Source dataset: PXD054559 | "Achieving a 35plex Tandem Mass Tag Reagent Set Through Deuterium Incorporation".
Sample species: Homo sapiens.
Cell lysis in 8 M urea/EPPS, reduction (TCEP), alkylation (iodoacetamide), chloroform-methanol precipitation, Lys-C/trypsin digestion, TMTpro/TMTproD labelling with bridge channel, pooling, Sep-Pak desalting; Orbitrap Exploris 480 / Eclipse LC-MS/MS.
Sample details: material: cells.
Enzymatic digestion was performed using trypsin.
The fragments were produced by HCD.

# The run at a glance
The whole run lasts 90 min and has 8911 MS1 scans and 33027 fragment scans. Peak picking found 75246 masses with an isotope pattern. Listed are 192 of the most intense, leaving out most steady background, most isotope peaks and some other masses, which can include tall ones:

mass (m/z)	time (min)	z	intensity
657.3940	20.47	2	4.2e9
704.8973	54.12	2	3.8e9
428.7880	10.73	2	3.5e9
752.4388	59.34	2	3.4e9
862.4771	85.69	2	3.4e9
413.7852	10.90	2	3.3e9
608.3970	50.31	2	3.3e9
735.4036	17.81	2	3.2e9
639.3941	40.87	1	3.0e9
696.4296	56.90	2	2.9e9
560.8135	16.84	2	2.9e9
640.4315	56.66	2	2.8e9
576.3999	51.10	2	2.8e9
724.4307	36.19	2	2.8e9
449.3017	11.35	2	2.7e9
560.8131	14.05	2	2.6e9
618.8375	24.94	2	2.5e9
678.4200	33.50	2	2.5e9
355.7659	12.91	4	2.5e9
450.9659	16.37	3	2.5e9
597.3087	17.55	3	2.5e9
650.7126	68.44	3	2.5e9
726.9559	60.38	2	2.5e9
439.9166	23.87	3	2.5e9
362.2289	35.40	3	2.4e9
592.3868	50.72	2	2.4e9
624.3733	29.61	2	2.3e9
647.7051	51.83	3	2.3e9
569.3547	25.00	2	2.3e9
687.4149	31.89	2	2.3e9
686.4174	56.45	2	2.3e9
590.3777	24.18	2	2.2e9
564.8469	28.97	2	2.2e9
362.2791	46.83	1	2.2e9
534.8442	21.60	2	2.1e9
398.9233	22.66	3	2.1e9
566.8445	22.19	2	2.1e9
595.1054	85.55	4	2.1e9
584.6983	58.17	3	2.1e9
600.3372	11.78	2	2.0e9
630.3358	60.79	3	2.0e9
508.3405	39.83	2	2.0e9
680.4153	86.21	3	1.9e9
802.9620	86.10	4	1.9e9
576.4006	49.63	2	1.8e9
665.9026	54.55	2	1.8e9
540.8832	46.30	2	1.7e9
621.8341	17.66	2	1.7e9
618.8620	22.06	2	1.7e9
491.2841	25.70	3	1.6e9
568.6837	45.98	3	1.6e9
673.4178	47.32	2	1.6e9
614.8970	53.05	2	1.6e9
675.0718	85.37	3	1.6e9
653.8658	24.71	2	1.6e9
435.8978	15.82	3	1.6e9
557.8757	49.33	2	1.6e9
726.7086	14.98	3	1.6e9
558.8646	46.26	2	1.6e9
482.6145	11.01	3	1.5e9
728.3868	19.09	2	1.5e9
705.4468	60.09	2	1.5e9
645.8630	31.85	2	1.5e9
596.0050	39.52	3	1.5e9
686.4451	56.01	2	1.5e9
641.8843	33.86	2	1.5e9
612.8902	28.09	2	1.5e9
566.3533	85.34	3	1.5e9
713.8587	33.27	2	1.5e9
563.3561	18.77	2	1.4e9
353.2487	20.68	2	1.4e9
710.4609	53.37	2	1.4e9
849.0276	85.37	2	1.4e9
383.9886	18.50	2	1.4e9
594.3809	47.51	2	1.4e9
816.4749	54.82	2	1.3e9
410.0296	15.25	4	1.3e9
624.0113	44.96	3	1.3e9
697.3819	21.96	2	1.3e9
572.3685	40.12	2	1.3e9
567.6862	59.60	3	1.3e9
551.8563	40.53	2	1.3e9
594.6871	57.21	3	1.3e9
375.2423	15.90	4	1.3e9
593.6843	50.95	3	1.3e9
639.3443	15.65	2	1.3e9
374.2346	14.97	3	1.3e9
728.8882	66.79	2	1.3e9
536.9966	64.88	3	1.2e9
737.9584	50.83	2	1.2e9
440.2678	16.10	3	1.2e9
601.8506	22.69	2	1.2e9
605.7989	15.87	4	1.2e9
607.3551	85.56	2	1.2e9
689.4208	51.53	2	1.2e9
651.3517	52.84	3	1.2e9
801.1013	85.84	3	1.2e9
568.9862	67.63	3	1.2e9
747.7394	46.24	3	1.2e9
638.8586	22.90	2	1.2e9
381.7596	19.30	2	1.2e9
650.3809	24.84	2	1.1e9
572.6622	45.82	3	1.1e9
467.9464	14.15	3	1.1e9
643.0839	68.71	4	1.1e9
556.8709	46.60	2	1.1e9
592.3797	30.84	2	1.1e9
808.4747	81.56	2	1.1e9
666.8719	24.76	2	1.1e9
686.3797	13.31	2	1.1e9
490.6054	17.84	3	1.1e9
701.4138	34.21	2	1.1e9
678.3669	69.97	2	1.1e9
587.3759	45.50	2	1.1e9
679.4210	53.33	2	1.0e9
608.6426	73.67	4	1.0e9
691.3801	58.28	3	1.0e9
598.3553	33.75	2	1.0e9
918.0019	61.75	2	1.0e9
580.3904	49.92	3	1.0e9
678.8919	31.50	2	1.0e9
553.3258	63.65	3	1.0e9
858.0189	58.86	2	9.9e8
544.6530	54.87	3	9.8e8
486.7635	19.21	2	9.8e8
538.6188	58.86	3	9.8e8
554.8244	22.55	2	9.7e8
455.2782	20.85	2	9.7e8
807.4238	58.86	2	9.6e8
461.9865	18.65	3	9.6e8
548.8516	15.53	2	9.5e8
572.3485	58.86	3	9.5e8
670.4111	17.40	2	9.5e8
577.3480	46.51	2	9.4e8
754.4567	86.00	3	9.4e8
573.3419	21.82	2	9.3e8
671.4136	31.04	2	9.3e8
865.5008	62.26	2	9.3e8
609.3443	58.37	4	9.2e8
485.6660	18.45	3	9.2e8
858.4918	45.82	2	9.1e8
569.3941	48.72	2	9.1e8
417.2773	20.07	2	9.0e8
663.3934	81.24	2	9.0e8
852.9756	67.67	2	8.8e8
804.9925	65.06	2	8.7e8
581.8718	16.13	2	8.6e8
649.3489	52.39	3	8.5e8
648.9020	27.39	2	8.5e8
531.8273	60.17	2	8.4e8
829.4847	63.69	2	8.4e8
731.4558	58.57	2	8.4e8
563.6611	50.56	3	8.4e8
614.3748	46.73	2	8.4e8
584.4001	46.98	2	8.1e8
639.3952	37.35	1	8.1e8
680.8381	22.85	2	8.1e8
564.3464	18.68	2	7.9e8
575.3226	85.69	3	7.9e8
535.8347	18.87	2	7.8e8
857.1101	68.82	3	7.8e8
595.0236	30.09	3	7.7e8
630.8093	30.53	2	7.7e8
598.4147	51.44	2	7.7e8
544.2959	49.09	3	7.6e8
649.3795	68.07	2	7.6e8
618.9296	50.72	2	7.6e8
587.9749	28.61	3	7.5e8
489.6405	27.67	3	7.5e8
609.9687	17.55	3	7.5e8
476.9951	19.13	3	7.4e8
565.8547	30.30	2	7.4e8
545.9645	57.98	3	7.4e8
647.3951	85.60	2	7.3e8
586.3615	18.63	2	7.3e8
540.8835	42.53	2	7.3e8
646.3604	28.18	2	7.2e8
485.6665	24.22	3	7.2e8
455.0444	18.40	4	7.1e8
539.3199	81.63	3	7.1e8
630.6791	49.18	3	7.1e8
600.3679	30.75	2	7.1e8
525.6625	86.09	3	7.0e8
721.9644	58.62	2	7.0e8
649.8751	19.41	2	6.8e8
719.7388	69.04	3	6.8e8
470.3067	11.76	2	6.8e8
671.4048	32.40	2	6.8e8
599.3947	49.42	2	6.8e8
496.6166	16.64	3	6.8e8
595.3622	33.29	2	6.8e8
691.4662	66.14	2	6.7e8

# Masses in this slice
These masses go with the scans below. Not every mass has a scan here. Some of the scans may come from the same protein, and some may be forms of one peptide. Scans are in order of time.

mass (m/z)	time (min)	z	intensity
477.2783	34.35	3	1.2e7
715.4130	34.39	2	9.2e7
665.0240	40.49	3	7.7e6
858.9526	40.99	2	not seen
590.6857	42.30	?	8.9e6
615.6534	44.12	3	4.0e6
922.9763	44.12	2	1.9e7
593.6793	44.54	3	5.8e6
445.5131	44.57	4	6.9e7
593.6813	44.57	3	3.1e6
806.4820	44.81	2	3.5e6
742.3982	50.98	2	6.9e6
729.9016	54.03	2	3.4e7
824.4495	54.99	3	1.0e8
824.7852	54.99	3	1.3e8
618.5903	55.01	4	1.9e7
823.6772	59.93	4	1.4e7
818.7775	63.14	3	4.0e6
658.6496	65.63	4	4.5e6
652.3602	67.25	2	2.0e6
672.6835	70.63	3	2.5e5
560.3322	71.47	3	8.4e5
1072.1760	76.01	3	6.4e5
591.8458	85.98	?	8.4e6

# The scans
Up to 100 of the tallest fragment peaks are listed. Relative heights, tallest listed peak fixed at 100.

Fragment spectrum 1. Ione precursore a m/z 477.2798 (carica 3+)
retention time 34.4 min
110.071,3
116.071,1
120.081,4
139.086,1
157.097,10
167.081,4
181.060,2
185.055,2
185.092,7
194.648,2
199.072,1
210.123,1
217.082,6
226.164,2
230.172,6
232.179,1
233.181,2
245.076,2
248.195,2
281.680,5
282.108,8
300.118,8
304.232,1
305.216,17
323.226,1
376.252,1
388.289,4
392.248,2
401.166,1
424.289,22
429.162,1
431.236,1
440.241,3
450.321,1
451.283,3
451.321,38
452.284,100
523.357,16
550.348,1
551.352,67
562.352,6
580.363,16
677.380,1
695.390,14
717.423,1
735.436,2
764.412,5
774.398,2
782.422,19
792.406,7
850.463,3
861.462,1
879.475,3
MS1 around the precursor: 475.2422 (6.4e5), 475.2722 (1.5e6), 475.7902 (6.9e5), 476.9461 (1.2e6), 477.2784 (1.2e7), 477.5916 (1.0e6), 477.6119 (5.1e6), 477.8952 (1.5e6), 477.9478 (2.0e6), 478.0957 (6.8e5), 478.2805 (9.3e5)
ID: [TMTpro]-FVPSDEK[TMTpro] (0.99)
Marked peaks: imm. F = 120.081, internal PS-CO = 157.097, internal PS-H2O = 167.081, internal PS = 185.092, internal DE-CO = 217.082, y1^2+ = 226.164, internal DE = 245.076, y2-H2O^2+ = 281.680, internal PSD-H2O = 282.108, internal PSD = 300.118, tag ion = 305.216, a1 = 424.289, internal PSDE = 429.162, y5-H2O^2+ = 431.236, y5^2+ = 440.241, y1 = 451.321, b1 = 452.284, a2 = 523.357, b2 = 551.352, y2-H2O = 562.352, y2 = 580.363, y3-H2O = 677.380, y3 = 695.390, b4-H2O = 717.423, b4 = 735.436, y4-H2O = 764.412, y4 = 782.422, b5 = 850.463, y5-H2O = 861.462, y5 = 879.475

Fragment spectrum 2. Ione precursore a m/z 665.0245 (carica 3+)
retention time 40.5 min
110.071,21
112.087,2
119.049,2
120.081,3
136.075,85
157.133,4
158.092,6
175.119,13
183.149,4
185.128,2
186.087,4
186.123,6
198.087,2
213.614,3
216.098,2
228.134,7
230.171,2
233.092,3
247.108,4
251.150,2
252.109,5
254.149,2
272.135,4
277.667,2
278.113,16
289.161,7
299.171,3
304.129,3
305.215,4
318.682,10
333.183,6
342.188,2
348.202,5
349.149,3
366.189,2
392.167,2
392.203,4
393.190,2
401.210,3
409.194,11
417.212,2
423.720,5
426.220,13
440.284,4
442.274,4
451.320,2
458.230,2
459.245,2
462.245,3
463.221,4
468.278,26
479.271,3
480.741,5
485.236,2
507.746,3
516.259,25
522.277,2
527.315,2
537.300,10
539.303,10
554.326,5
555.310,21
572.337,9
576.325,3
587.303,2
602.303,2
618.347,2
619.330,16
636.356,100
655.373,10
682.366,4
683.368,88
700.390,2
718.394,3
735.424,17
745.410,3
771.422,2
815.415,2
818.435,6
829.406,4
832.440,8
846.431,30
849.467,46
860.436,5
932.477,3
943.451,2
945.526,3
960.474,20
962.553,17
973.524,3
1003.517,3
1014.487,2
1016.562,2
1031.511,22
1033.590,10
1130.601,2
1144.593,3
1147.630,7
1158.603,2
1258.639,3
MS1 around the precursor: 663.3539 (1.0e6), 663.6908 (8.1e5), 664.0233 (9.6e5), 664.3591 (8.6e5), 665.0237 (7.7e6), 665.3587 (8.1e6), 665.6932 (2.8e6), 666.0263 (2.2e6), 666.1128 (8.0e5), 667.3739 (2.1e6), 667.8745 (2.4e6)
ID: [TMTpro]-YSQYNALNVPLHNR (0.99)
Marked peaks: imm. H = 110.071, imm. R-NH3 = 112.087, imm. Y = 136.075, internal AL-CO = 157.133, y1-NH3 = 158.092, y1 = 175.119, internal AL = 185.128, internal NA = 186.087, internal SQ-H2O = 198.087, y3^2+ = 213.614, internal SQ = 216.098, internal LN = 228.134, internal LH = 251.150, internal HN = 252.109, y2-NH3 = 272.135, internal YN = 278.113, y2 = 289.161, internal NAL = 299.171, tag ion = 305.215, y5^2+ = 318.682, internal PLH = 348.202, internal YNA = 349.149, y3-NH3 = 409.194, y3 = 426.220, a1 = 440.284, internal PLHN = 462.245, b1 = 468.278, y4-NH3 = 522.277, a2 = 527.315, b2-H2O = 537.300, y4 = 539.303, b2 = 555.310, y5-NH3 = 619.330, y5 = 636.356, a3 = 655.373, b3 = 683.368, y6-NH3 = 718.394, y6 = 735.424, a4 = 818.435, b4-NH3 = 829.406, y7-NH3 = 832.440, b4 = 846.431, y7 = 849.467, a5 = 932.477, b5-NH3 = 943.451, y8-NH3 = 945.526, b5 = 960.474, y8 = 962.553, a6 = 1003.517, b6-NH3 = 1014.487, y9-NH3 = 1016.562, b6 = 1031.511, y9 = 1033.590, y10-NH3 = 1130.601, b7 = 1144.593, y10 = 1147.630, b8 = 1258.639

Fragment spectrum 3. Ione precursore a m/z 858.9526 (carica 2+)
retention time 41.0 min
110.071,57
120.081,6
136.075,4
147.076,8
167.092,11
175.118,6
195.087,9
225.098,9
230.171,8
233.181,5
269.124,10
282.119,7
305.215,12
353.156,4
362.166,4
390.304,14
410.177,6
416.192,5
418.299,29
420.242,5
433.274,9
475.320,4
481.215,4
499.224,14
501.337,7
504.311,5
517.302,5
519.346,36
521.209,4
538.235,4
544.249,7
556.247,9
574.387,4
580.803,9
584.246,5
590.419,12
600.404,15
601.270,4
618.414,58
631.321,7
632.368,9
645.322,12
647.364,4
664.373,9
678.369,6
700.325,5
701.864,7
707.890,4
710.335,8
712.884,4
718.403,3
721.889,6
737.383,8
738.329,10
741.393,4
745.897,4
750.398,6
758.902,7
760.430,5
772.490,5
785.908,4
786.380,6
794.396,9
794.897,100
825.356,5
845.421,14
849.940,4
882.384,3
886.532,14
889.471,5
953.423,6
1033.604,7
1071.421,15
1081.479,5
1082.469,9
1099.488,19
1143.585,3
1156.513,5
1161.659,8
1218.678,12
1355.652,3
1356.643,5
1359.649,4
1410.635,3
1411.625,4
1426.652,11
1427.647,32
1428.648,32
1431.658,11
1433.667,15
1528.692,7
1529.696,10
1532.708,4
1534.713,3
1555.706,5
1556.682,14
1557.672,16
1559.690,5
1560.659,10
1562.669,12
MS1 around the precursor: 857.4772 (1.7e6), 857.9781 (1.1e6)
ID: [TMTpro]-ITVPGNFQGHSGAQ (0.99)
Marked peaks: imm. H = 110.071, imm. F = 120.081, y1 = 147.076, internal PGN = 269.124, internal GHS = 282.119, tag ion = 305.215, internal HSGA = 353.156, y4 = 362.166, a1 = 390.304, internal QGHS = 410.177, y8^2+ = 416.192, b1 = 418.299, y5-H2O = 481.215, y5 = 499.224, b2-H2O = 501.337, b2 = 519.346, y6-H2O = 538.235, internal PGNFQ = 544.249, y6 = 556.247, a3 = 590.419, b3-H2O = 600.404, internal PGNFQG = 601.270, b3 = 618.414, b10^2+ = 678.369, b11-H2O^2+ = 712.884, b11^2+ = 721.889, b12-H2O^2+ = 741.393, b12^2+ = 750.398, b5 = 772.490, b13^2+ = 785.908, prec-H2O^2+ = 849.940, b6 = 886.532, b7 = 1033.604, y11-H2O = 1081.479, y11-NH3 = 1082.469, y11 = 1099.488, b8 = 1161.659, b9 = 1218.678

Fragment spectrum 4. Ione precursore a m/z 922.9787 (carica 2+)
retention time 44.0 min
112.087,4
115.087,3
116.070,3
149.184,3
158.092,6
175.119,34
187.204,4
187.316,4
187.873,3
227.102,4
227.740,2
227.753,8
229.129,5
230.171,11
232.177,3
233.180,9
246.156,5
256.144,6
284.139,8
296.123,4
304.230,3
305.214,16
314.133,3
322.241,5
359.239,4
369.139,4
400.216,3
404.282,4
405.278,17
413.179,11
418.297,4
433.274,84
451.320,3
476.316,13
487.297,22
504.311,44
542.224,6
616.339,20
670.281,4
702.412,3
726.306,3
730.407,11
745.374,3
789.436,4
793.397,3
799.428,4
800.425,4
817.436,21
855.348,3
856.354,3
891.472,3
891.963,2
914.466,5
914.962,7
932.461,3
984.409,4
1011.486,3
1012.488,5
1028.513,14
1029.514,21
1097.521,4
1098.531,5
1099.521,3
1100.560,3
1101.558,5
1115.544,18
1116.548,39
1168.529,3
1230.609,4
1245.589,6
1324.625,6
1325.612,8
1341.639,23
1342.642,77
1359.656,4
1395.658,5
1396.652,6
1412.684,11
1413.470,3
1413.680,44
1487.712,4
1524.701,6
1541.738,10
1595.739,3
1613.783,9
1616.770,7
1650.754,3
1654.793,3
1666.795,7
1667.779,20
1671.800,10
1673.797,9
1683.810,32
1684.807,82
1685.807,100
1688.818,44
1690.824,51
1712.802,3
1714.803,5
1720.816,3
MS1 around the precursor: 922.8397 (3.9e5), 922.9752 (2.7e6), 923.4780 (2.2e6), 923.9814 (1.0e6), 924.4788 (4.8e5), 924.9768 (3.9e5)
ID: [TMTpro]-QAPESPWEEQLAR (0.99)
Marked peaks: imm. R-NH3 = 112.087, y1-NH3 = 158.092, y1 = 175.119, y2-NH3 = 229.129, y2 = 246.156, internal PES-H2O = 296.123, tag ion = 305.214, internal PES = 314.133, y3 = 359.239, a1 = 405.278, internal PWE = 413.179, b1 = 433.274, a2 = 476.316, y4 = 487.297, b2 = 504.311, internal PWEE = 542.224, y5 = 616.339, internal PWEEQ = 670.281, a4 = 702.412, internal PESPWE = 726.306, b4 = 730.407, a5 = 789.436, b5-H2O = 799.428, b5 = 817.436, prec-NH3^2+ = 914.466, prec-NH3^2+ isotope = 914.962, y8-NH3 = 1011.486, y8 = 1028.513, b7 = 1100.560, y9 = 1115.544, y11-NH3 = 1324.625, y11 = 1341.639, y12-NH3 = 1395.658, y12-NH3 isotope = 1396.652, y12 = 1412.684

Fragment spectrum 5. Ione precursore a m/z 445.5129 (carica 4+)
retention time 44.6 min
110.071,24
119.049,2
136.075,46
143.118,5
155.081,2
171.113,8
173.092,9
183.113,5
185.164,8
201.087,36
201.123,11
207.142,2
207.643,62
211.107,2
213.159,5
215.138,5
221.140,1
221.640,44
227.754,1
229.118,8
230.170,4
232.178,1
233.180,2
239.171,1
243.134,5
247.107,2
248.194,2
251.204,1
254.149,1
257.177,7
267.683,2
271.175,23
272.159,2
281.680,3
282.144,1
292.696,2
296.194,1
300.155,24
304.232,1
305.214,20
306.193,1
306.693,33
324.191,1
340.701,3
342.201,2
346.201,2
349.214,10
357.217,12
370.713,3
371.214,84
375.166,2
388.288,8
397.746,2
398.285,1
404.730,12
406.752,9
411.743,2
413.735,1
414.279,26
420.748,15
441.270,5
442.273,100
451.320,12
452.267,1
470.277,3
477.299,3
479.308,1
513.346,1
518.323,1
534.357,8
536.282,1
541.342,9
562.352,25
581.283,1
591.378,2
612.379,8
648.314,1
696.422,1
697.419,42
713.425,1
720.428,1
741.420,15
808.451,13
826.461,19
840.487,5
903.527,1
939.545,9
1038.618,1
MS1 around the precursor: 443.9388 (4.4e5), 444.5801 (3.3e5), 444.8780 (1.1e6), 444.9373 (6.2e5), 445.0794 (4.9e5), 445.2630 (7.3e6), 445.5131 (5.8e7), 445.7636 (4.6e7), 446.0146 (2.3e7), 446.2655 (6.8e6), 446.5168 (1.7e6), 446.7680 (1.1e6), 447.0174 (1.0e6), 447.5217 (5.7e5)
ID: [TMTpro]-HVAEVLEYT[Dehydrated]K[TMTpro] (0.90)
Marked peaks: imm. H = 110.071, imm. Y = 136.075, internal VA-CO = 143.118, internal VA = 171.113, internal AE-CO = 173.092, internal VL-CO = 185.164, internal AE = 201.087, internal EV-CO = 201.123, internal EV-H2O = 211.107, internal VL = 213.159, internal LE-CO = 215.138, b1^2+ = 221.640, internal EV = 229.118, internal LE = 243.134, internal YT[Dehydrated] = 247.107, y2^2+ = 267.683, b2^2+ = 271.175, internal VAE-H2O = 282.144, internal VAE = 300.155, tag ion = 305.214, b3^2+ = 306.693, internal EVL-H2O = 324.191, y3-NH3^2+ = 340.701, internal EVL = 342.201, y3^2+ = 349.214, b4^2+ = 371.214, y4-H2O^2+ = 404.730, b5-H2O^2+ = 411.743, y4^2+ = 413.735, a1 = 414.279, b5^2+ = 420.748, b1 = 442.273, y1 = 451.320, y5^2+ = 470.277, a2 = 513.346, y2 = 534.357, b2 = 541.342, b3 = 612.379, y3 = 697.419, a4 = 713.425, b4 = 741.420, y4-H2O = 808.451, y4 = 826.461, b5 = 840.487, y5 = 939.545, y6 = 1038.618

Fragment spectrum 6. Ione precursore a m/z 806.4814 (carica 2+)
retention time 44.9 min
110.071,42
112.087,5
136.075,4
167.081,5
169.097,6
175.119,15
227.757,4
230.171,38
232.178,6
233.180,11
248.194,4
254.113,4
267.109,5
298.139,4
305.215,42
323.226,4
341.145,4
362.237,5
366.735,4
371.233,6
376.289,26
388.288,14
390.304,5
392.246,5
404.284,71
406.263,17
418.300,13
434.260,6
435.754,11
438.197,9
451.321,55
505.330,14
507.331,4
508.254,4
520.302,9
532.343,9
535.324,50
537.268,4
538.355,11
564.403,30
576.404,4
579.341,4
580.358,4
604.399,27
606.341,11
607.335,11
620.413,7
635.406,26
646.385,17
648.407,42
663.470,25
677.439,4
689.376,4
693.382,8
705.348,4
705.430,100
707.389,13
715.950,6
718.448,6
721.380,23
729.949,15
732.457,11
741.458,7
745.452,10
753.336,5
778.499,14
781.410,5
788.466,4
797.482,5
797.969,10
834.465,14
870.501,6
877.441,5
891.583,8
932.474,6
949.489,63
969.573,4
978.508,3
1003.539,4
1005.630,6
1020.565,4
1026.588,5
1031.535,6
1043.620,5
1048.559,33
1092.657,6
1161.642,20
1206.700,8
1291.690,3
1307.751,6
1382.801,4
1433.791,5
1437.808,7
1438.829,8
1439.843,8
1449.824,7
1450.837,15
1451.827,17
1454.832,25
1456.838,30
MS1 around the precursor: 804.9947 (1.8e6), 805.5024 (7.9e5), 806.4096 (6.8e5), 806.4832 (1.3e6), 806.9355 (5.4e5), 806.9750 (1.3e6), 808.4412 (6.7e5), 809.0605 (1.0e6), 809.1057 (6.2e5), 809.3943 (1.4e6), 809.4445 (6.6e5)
ID: [TMTpro]-TNSNLDVLK[TMTpro] (0.99)
Marked peaks: tag ion = 305.215, b1 = 406.263, y1 = 451.321, b2 = 520.302, y2 = 564.403, a3 = 579.341, b3 = 607.335, y3 = 663.470, a4 = 693.382, b4 = 721.380, y4 = 778.499, prec-H2O^2+ = 797.482, prec-NH3^2+ = 797.969, b5 = 834.465, y5 = 891.583, b6 = 949.489, y6 = 1005.630, a7 = 1020.565, b7-NH3 = 1031.535, b7 = 1048.559, y7 = 1092.657, b8 = 1161.642, y8 = 1206.700

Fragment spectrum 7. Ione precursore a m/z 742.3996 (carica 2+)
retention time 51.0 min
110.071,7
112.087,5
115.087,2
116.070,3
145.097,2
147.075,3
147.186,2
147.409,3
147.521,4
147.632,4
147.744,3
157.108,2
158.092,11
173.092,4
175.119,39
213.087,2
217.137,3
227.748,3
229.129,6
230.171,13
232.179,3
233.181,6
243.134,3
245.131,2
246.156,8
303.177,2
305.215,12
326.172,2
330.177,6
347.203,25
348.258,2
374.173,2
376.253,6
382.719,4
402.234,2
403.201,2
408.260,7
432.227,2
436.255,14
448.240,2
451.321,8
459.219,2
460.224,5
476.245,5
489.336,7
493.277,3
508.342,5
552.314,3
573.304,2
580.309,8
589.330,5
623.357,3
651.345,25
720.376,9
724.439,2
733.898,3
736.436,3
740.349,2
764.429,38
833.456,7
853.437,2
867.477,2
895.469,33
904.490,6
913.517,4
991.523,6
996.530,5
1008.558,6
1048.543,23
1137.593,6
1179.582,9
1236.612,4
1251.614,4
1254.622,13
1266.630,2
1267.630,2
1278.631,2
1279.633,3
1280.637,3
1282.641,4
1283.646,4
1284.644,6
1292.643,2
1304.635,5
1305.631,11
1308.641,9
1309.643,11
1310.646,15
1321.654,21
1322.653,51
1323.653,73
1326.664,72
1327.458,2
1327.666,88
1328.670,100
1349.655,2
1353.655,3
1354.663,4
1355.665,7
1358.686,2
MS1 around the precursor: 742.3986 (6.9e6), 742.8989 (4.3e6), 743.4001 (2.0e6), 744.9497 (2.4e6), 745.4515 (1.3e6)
ID: [TMTpro]-MGSALMIETAR (0.99)
Marked peaks: imm. R-NH3 = 112.087, y1-H2O = 157.108, y1-NH3 = 158.092, y1 = 175.119, y2-NH3 = 229.129, y2 = 246.156, tag ion = 305.215, y3-NH3 = 330.177, y3 = 347.203, internal MIE = 374.173, internal SALM = 403.201, a1 = 408.260, b1 = 436.255, y4-NH3 = 459.219, y4 = 476.245, b2 = 493.277, a3 = 552.314, b3 = 580.309, y5 = 589.330, b4 = 651.345, y6 = 720.376, a5 = 736.436, b5 = 764.429, y7 = 833.456, a6 = 867.477, b6 = 895.469, y8 = 904.490, y9 = 991.523, b7 = 1008.558, y10 = 1048.543, b8 = 1137.593

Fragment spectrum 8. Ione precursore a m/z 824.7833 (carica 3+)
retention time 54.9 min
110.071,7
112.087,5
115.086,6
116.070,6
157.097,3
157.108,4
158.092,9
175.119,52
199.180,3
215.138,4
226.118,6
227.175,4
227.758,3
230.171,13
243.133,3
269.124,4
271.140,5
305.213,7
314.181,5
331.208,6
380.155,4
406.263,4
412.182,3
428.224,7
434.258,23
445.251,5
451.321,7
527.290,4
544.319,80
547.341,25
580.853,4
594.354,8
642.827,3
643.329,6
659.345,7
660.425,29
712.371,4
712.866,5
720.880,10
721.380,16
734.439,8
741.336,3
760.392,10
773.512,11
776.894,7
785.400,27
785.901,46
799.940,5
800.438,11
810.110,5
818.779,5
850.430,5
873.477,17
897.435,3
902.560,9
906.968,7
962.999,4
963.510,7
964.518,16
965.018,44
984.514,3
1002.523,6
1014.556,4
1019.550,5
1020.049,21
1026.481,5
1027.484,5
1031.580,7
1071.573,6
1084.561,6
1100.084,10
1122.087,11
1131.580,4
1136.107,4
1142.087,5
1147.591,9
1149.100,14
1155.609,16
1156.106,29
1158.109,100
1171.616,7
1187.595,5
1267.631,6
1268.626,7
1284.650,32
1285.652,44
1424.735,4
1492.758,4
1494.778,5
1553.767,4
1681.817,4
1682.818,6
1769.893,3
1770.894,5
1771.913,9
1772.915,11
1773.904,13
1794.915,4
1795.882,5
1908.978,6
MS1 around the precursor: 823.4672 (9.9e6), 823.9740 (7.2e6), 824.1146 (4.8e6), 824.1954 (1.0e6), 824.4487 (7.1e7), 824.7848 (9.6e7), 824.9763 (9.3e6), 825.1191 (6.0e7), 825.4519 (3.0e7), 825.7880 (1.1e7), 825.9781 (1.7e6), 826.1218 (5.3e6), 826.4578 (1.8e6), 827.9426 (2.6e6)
ID: [TMTpro]-EIIIEERPGQ[Deamidated]ELTDVNGVR (0.95)
Marked peaks: imm. R-NH3 = 112.087, internal GV = 157.097, y1-H2O = 157.108, y1-NH3 = 158.092, y1 = 175.119, internal II-CO = 199.180, internal LT = 215.138, internal II = 227.175, internal IE = 243.133, internal VNG = 271.140, y3-NH3 = 314.181, y3 = 331.208, a1 = 406.263, y4-NH3 = 428.224, b1 = 434.258, y4 = 445.251, y5-NH3 = 527.290, y5 = 544.319, b2 = 547.341, b7^2+ = 594.354, y12^2+ = 643.329, y6 = 659.345, b3 = 660.425, y13-H2O^2+ = 712.371, y13-NH3^2+ = 712.866, y13^2+ = 721.380, y7 = 760.392, b4 = 773.512, y14-H2O^2+ = 776.894, y14^2+ = 785.901, b11^2+ = 800.438, prec-H2O^3+ = 818.779, y15^2+ = 850.430, y8 = 873.477, b5 = 902.560, y16^2+ = 906.968, y17^2+ = 963.510, b14^2+ = 965.018, y9-H2O = 984.514, y9 = 1002.523, b15^2+ = 1014.556, y18^2+ = 1020.049, b6 = 1031.580, b16^2+ = 1071.573, b17^2+ = 1100.084, y10 = 1131.580, y12-H2O = 1267.631, y12-NH3 = 1268.626, y12 = 1285.652, y13-NH3 = 1424.735, y14-NH3 = 1553.767, y15-H2O = 1681.817, y15-NH3 = 1682.818, y16-H2O = 1794.915, y16-NH3 = 1795.882, y17-NH3 = 1908.978

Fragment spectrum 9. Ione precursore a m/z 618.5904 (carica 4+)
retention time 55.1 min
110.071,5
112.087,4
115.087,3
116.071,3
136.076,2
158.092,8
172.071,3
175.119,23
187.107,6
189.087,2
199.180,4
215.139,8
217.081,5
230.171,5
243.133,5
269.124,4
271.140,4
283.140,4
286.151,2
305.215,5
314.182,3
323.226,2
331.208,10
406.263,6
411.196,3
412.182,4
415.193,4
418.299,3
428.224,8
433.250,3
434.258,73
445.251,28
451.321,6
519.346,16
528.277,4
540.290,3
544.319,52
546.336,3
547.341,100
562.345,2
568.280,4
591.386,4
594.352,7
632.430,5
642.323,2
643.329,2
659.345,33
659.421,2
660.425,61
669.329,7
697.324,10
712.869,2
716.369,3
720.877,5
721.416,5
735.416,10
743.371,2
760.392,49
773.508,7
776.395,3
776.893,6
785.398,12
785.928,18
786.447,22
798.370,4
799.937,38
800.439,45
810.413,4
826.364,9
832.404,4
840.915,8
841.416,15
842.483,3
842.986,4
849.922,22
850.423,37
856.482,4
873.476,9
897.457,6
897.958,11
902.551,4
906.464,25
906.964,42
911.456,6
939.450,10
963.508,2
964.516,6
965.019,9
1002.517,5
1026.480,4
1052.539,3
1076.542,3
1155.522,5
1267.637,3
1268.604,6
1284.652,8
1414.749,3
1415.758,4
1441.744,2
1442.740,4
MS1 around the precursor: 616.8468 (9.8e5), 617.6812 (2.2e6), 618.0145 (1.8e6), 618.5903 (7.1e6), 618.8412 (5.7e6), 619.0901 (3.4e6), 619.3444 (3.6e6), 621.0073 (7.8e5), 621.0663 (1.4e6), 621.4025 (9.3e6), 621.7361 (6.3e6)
Against scan 8, the neutral mass is about 1.00 Da lighter. Recurring here: that scan's y1, y3, y4, y5, y6, y7, y8 and y9. Shifted by that mass, divided by the ion's charge: scan 8's b11^2+ to 799.937, b14^2+ to 964.516, y12 to 1284.652, y13^2+ to 720.877, y14^2+ to 785.398.
ID: [TMTpro]-EIIIEERPGQELTDVNGVR (0.99)
Marked peaks: imm. R-NH3 = 112.087, y1-NH3 = 158.092, internal NG = 172.071, y1 = 175.119, internal TD-CO = 189.087, internal LT = 215.139, internal TD = 217.081, internal IE = 243.133, internal VNG = 271.140, internal PGQ = 283.140, internal ER = 286.151, tag ion = 305.215, y3-NH3 = 314.182, y3 = 331.208, a1 = 406.263, internal PGQE = 412.182, internal EER = 415.193, y4-NH3 = 428.224, b1 = 434.258, y4 = 445.251, a2 = 519.346, internal IEER = 528.277, y5 = 544.319, b2 = 547.341, b7^2+ = 594.352, a3 = 632.430, y6-NH3 = 642.323, y6 = 659.345, b3 = 660.425, y13^2+ = 720.877, b10^2+ = 735.416, y7-NH3 = 743.371, y7 = 760.392, b4 = 773.508, y14-H2O^2+ = 776.395, y14-NH3^2+ = 776.893, y14^2+ = 785.398, b11^2+ = 799.937, b11^2+ isotope = 800.439, y15-H2O^2+ = 840.915, y15-NH3^2+ = 841.416, y15^2+ = 849.922, y15^2+ isotope = 850.423, b12^2+ = 856.482, y8 = 873.476, y16-H2O^2+ = 897.457, y16-NH3^2+ = 897.958, b5 = 902.551, y16^2+ = 906.464, y16^2+ isotope = 906.964, b14^2+ = 964.516, b14^2+ isotope = 965.019, y9 = 1002.517, y12 = 1284.652

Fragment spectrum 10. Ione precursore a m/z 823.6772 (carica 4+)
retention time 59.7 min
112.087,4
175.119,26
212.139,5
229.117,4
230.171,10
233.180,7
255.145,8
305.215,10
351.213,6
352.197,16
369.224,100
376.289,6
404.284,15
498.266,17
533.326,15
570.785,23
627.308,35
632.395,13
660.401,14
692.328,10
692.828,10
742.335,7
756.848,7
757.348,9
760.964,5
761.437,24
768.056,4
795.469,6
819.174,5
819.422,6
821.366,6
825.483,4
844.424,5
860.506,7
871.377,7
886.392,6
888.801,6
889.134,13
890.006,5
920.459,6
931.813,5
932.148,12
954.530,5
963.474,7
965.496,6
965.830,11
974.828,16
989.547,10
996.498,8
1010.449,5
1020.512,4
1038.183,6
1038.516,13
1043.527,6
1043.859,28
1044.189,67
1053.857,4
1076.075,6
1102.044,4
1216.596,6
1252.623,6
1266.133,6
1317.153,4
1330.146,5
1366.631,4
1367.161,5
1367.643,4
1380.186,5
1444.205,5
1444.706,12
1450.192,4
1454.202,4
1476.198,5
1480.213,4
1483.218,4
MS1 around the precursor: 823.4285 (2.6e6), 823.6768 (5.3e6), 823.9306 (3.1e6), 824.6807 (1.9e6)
ID: [TMTpro]-VEVEVEVK[TMTpro]EEENEIREDEEPPR selected as M+1 (0.99)
Marked peaks: imm. R-NH3 = 112.087, y1 = 175.119, internal EV = 229.117, y2-NH3 = 255.145, tag ion = 305.215, y3-H2O = 351.213, y3-NH3 = 352.197, y3 = 369.224, a1 = 376.289, b1 = 404.284, y4 = 498.266, b2 = 533.326, y9^2+ = 570.785, y5 = 627.308, b3 = 632.395, y11^2+ = 692.328, y11^2+ isotope = 692.828, y6 = 742.335, y12^2+ = 756.848, y12^2+ isotope = 757.348, b8^2+ = 760.964, b4 = 761.437, y16^3+ = 768.056, prec-NH3^4+ = 819.174, prec-NH3^4+ isotope = 819.422, y13^2+ = 821.366, b9^2+ = 825.483, b5 = 860.506, y7 = 871.377, b17^3+ = 888.801, b17^3+ isotope = 889.134, b10^2+ = 890.006, b18^3+ = 931.813, b18^3+ isotope = 932.148, b11^2+ = 954.530, b19^3+ = 974.828, b6 = 989.547, y8-NH3 = 1010.449, b13^2+ = 1076.075, y15^2+ = 1102.044, y19^2+ = 1330.146, y11-NH3 = 1366.631, y11-NH3 isotope = 1367.643, y21^2+ = 1444.205, y21^2+ isotope = 1444.706

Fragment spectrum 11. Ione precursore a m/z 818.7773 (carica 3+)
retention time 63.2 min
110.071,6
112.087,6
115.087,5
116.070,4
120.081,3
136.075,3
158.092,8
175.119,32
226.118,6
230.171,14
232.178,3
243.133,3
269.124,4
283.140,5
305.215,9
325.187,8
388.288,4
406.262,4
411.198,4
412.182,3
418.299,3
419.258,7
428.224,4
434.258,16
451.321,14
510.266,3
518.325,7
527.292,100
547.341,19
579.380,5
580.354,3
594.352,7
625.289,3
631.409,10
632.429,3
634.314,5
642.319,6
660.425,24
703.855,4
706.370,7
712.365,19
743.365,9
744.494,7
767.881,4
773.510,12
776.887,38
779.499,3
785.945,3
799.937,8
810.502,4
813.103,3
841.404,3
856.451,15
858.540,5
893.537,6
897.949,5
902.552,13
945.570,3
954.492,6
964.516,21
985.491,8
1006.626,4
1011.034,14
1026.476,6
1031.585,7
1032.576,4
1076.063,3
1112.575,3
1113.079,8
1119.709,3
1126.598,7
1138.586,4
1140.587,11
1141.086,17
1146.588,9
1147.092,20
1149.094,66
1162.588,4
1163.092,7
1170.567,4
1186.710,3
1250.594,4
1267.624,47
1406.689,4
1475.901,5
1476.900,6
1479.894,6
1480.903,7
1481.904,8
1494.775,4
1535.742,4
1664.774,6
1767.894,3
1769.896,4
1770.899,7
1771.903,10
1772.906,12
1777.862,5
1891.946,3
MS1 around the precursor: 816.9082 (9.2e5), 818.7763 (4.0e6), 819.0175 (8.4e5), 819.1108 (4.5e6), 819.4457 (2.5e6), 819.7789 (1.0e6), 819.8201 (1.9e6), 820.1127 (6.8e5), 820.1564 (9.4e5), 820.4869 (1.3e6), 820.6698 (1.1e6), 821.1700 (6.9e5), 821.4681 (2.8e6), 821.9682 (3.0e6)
Against scan 9, this peptide measures about 17.02 Da lighter. Shared peaks include scan 9's b2, b3, b4, b5, b7^2+, b11^2+, b14^2+ and y1. Moved by the same mass: that scan's y4 to 428.224, y5 to 527.292, y6 to 642.319, y7 to 743.365, y8 to 856.451.
ID: [TMTpro]-EIIIEERPGQELTDVN[Ammonia-loss]GVR (0.70)
Marked peaks: imm. R-NH3 = 112.087, y1-NH3 = 158.092, y1 = 175.119, internal IE = 243.133, internal PGQ = 283.140, tag ion = 305.215, a1 = 406.262, y4-NH3 = 411.198, internal PGQE = 412.182, y4 = 428.224, b1 = 434.258, y5-NH3 = 510.266, y5 = 527.292, b2 = 547.341, b7^2+ = 594.352, y6-NH3 = 625.289, a3 = 632.429, y12^2+ = 634.314, y6 = 642.319, b3 = 660.425, y13-NH3^2+ = 703.855, y13^2+ = 712.365, y7 = 743.365, y14-H2O^2+ = 767.881, b4 = 773.510, y14^2+ = 776.887, b11^2+ = 799.937, prec-NH3^3+ = 813.103, y15^2+ = 841.404, y8 = 856.451, y16^2+ = 897.949, b5 = 902.552, y17^2+ = 954.492, b14^2+ = 964.516, y9 = 985.491, y18^2+ = 1011.034, b6 = 1031.585, y11 = 1170.567, y12-NH3 = 1250.594, y12 = 1267.624, y13-NH3 = 1406.689, y14-NH3 = 1535.742, y15-NH3 = 1664.774, y16-NH3 = 1777.862

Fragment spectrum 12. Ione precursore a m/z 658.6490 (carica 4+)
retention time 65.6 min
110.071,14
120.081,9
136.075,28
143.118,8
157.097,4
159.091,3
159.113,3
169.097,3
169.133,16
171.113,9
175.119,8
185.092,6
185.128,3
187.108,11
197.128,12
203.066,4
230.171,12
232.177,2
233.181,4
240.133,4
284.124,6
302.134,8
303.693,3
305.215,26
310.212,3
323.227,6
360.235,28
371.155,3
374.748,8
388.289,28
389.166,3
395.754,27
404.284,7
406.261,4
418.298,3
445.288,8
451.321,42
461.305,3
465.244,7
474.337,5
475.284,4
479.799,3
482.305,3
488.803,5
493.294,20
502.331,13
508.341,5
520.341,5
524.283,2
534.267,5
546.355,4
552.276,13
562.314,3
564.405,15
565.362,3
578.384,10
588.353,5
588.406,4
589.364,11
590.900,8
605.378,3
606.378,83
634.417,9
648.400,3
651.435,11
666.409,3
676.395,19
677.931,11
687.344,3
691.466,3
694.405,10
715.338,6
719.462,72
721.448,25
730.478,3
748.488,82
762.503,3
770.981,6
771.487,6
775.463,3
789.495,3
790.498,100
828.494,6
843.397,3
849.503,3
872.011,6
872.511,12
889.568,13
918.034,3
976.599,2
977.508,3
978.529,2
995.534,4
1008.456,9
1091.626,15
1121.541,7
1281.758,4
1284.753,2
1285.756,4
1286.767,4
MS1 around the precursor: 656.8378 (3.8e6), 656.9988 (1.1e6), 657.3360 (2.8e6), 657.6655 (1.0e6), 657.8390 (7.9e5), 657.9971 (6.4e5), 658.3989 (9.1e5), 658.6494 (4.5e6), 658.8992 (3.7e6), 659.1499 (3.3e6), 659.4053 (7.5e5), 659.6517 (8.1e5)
ID: [TMTpro]-TSILAVSDVSSSK[TMTpro]PSIK[TMTpro] (0.99)
Marked peaks: internal AV-CO = 143.118, internal PS-CO = 157.097, internal VS-CO = 159.113, internal VS-H2O = 169.097, internal AV = 171.113, internal PS = 185.092, internal LA = 185.128, internal VS = 187.108, internal SD = 203.066, internal VSD-H2O = 284.124, internal VSD = 302.134, tag ion = 305.215, y4^2+ = 374.748, internal SDVS = 389.166, b1 = 406.261, y1 = 451.321, b2-H2O = 475.284, b2 = 493.294, internal SK[TMTpro]-H2O = 502.331, internal SK[TMTpro] = 520.341, y2 = 564.405, a3 = 578.384, y5^2+ = 590.900, b3 = 606.378, y6^2+ = 634.417, y3 = 651.435, y7^2+ = 677.931, a4 = 691.466, internal SSSK[TMTpro] = 694.405, b4 = 719.462, y8^2+ = 721.448, y4-H2O = 730.478, y4 = 748.488, a5 = 762.503, y9^2+ = 770.981, y9^2+ isotope = 771.487, b5 = 790.498, y10^2+ = 828.494, y11^2+ = 872.011, y11^2+ isotope = 872.511, b6 = 889.568, b7 = 976.599, b8 = 1091.626

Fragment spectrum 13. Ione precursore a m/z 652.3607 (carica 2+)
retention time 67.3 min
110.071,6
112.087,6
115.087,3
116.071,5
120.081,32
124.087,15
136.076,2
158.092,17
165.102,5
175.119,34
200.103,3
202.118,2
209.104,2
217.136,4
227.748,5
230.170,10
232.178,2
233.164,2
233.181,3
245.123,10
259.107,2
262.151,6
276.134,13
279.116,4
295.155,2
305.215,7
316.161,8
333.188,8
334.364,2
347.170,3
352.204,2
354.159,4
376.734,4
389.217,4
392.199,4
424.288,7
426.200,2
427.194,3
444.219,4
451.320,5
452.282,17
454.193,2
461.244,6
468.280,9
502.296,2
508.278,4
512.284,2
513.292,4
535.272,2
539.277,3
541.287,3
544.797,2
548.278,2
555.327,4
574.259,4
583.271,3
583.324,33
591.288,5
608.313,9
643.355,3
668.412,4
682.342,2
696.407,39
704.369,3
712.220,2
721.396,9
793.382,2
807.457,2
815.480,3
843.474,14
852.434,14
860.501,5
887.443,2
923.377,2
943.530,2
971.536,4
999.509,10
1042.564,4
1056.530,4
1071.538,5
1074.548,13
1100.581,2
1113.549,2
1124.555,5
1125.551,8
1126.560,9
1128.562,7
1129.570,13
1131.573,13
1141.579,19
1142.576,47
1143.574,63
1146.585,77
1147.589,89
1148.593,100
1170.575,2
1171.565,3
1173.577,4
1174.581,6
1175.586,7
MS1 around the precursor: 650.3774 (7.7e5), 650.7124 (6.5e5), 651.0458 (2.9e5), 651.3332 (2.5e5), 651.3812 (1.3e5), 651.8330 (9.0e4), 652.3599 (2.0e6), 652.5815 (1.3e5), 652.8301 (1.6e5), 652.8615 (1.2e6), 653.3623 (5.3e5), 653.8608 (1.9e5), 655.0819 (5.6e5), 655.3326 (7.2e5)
ID: [TMTpro]-FMIFQASR (0.99)
Marked peaks: imm. R-NH3 = 112.087, imm. F = 120.081, y1-NH3 = 158.092, y1 = 175.119, y2-NH3 = 245.123, y2 = 262.151, tag ion = 305.215, y3-NH3 = 316.161, y3 = 333.188, internal FQA = 347.170, internal IFQ = 389.217, internal MIF = 392.199, a1 = 424.288, y4-NH3 = 444.219, b1 = 452.282, y4 = 461.244, a2 = 555.327, b2 = 583.324, y5-NH3 = 591.288, y5 = 608.313, prec-H2O^2+ = 643.355, a3 = 668.412, b3 = 696.407, y6-NH3 = 704.369, y6 = 721.396, a4 = 815.480, b4 = 843.474, y7 = 852.434, b5 = 971.536, b6 = 1042.564

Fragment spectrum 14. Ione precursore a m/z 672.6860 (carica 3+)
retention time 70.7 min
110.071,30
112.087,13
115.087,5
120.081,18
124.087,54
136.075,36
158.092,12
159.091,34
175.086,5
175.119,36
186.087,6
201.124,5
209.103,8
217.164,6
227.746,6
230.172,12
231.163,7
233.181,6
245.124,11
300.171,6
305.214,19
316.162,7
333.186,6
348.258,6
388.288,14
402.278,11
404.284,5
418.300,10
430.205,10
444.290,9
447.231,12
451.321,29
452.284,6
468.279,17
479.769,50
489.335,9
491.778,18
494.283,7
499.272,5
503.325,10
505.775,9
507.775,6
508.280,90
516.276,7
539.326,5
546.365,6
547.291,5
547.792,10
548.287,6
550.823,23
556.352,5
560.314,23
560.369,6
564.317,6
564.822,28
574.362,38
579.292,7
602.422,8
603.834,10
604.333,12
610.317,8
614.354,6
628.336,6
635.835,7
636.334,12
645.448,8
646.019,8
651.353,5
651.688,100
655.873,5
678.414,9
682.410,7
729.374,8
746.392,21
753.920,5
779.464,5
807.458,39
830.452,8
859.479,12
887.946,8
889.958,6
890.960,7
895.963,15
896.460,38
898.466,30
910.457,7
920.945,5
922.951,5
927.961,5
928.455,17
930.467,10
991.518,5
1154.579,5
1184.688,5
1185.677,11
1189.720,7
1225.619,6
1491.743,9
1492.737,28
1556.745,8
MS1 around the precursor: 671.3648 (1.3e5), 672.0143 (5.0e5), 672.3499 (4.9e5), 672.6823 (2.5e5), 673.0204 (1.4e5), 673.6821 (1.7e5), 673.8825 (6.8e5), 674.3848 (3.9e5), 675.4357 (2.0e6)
ID: [TMTpro]-RPMSAYM[Oxidation]LWLNASR (0.99)
Marked peaks: imm. R-NH3 = 112.087, imm. Y = 136.075, y1-NH3 = 158.092, imm. W = 159.091, y1 = 175.119, b1^2+ = 231.163, y2-NH3 = 245.124, tag ion = 305.214, y3-NH3 = 316.162, y3 = 333.186, y4-NH3 = 430.205, y4 = 447.231, b6^2+ = 505.775, y5 = 560.314, b7^2+ = 579.292, b8^2+ = 635.835, prec-CH4SO^3+ = 651.353, y6-NH3 = 729.374, y6 = 746.392, b5-NH3 = 830.452, y7 = 859.479, y13-CH4SO = 1491.743

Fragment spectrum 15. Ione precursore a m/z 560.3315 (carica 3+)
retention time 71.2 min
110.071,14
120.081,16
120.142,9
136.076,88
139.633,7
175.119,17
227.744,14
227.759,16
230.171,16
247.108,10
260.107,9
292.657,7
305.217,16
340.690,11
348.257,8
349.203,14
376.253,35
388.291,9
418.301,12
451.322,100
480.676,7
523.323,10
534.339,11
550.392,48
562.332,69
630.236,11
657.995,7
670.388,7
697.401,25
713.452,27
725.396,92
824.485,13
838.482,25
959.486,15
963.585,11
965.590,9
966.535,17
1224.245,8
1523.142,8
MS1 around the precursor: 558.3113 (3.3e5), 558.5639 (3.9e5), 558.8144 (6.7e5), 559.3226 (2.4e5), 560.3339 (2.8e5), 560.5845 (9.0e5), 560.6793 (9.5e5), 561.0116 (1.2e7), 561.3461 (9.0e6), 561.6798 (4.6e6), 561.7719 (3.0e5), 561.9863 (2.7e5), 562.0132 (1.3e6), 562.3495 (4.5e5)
ID: [TMTpro]-AWYIQYVK[TMTpro] (0.99)
Marked peaks: imm. Y = 136.076, tag ion = 305.217, a1 = 348.257, b1 = 376.253, y1 = 451.322, a2 = 534.339, y2 = 550.392, b2 = 562.332, a3 = 697.401, y3 = 713.452, b3 = 725.396, y4-NH3 = 824.485, b4 = 838.482, b5 = 966.535

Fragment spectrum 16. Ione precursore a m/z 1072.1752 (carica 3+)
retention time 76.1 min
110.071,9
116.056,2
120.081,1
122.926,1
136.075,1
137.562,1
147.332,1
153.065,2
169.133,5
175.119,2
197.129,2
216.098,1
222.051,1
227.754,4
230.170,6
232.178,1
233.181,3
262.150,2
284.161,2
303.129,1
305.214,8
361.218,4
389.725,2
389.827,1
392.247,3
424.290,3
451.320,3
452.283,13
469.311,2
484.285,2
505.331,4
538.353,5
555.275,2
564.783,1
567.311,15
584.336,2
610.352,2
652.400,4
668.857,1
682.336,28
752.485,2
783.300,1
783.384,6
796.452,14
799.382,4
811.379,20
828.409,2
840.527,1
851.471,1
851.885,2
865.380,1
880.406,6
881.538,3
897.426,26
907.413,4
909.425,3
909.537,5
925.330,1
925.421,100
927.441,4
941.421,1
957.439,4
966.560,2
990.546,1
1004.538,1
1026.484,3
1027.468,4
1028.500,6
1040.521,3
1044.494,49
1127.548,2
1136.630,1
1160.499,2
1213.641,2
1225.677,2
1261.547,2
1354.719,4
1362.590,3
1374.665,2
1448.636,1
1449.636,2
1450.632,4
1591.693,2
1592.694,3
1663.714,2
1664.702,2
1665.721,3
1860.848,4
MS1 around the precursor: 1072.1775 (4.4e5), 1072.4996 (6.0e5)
ID: [TMTpro]-SYEDQLSMMSDHLC[Carbamidomethyl]SMNETLSK[TMTpro] (0.99)
Marked peaks: imm. H = 110.071, imm. Y = 136.075, tag ion = 305.214, b1 = 392.247, y1 = 451.320, y2 = 538.353, y4 = 752.485, b4 = 799.382, y5 = 881.538, b5-H2O = 909.425, b5 = 927.441, b6 = 1040.521, y15^2+ = 1044.494, b7 = 1127.548, y8 = 1213.641, b11 = 1591.693, b11 isotope = 1592.694

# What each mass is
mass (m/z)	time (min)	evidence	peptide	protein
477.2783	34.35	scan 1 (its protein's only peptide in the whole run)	[TMTpro]-FVPSDEK[TMTpro]	CDC73 (rests on one peptide)
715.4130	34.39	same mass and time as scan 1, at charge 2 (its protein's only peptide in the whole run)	[TMTpro]-FVPSDEK[TMTpro]	CDC73 (rests on one peptide)
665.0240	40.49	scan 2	[TMTpro]-YSQYNALNVPLHNR	PPP1R21
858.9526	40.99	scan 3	[TMTpro]-ITVPGNFQGHSGAQ	SSRP1
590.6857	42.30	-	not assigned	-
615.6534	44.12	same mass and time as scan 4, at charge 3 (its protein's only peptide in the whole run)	[TMTpro]-QAPESPWEEQLAR	POLRMT (rests on one peptide)
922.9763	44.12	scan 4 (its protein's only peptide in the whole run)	[TMTpro]-QAPESPWEEQLAR	POLRMT (rests on one peptide)
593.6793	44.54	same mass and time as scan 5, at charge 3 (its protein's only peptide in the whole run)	[TMTpro]-HVAEVLEYT[Dehydrated]K[TMTpro]	EIF2S1 (rests on one peptide)
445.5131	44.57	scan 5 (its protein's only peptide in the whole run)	[TMTpro]-HVAEVLEYT[Dehydrated]K[TMTpro]	EIF2S1 (rests on one peptide)
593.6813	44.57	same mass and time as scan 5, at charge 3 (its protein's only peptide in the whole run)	[TMTpro]-HVAEVLEYT[Dehydrated]K[TMTpro]	EIF2S1 (rests on one peptide)
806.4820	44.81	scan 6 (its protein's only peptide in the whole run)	[TMTpro]-TNSNLDVLK[TMTpro]	SPICE1 (rests on one peptide)
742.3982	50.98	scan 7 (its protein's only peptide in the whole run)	[TMTpro]-MGSALMIETAR	PNPLA8 (rests on one peptide)
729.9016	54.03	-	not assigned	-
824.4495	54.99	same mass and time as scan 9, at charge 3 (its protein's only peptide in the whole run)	[TMTpro]-EIIIEERPGQELTDVNGVR	MRI1 (rests on one peptide)
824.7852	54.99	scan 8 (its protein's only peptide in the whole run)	[TMTpro]-EIIIEERPGQ[Deamidated]ELTDVNGVR	MRI1 (rests on one peptide)
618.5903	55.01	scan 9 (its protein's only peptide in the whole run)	[TMTpro]-EIIIEERPGQELTDVNGVR	MRI1 (rests on one peptide)
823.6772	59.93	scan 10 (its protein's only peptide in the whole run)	[TMTpro]-VEVEVEVK[TMTpro]EEENEIREDEEPPR selected as M+1	ZFP91 (rests on one peptide)
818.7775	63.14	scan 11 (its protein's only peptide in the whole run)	[TMTpro]-EIIIEERPGQELTDVN[Ammonia-loss]GVR (uncertain)	MRI1, if the peptide is right (rests on one peptide)
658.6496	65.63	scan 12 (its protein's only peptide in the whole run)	[TMTpro]-TSILAVSDVSSSK[TMTpro]PSIK[TMTpro]	ZNF638 (rests on one peptide)
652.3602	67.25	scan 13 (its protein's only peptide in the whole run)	[TMTpro]-FMIFQASR	RTL6 (rests on one peptide)
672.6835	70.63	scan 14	[TMTpro]-RPMSAYM[Oxidation]LWLNASR	SSRP1
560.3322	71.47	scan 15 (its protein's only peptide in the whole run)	[TMTpro]-AWYIQYVK[TMTpro]	MLXIPL (rests on one peptide)
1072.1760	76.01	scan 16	[TMTpro]-SYEDQLSMMSDHLC[Carbamidomethyl]SMNETLSK[TMTpro]	PPP1R21
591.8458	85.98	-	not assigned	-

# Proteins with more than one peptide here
- Scans 2 and 16: 2 peptides of Protein phosphatase 1 regulatory subunit 21 (PPP1R21, Q6ZMI0). These scans cover residues 233-246 and 737-758 of its 780 residues.
- Scans 3 and 14: 2 peptides of FACT complex subunit SSRP1 (SSRP1, Q08945). These scans cover residues 326-339 and 549-562 of its 709 residues.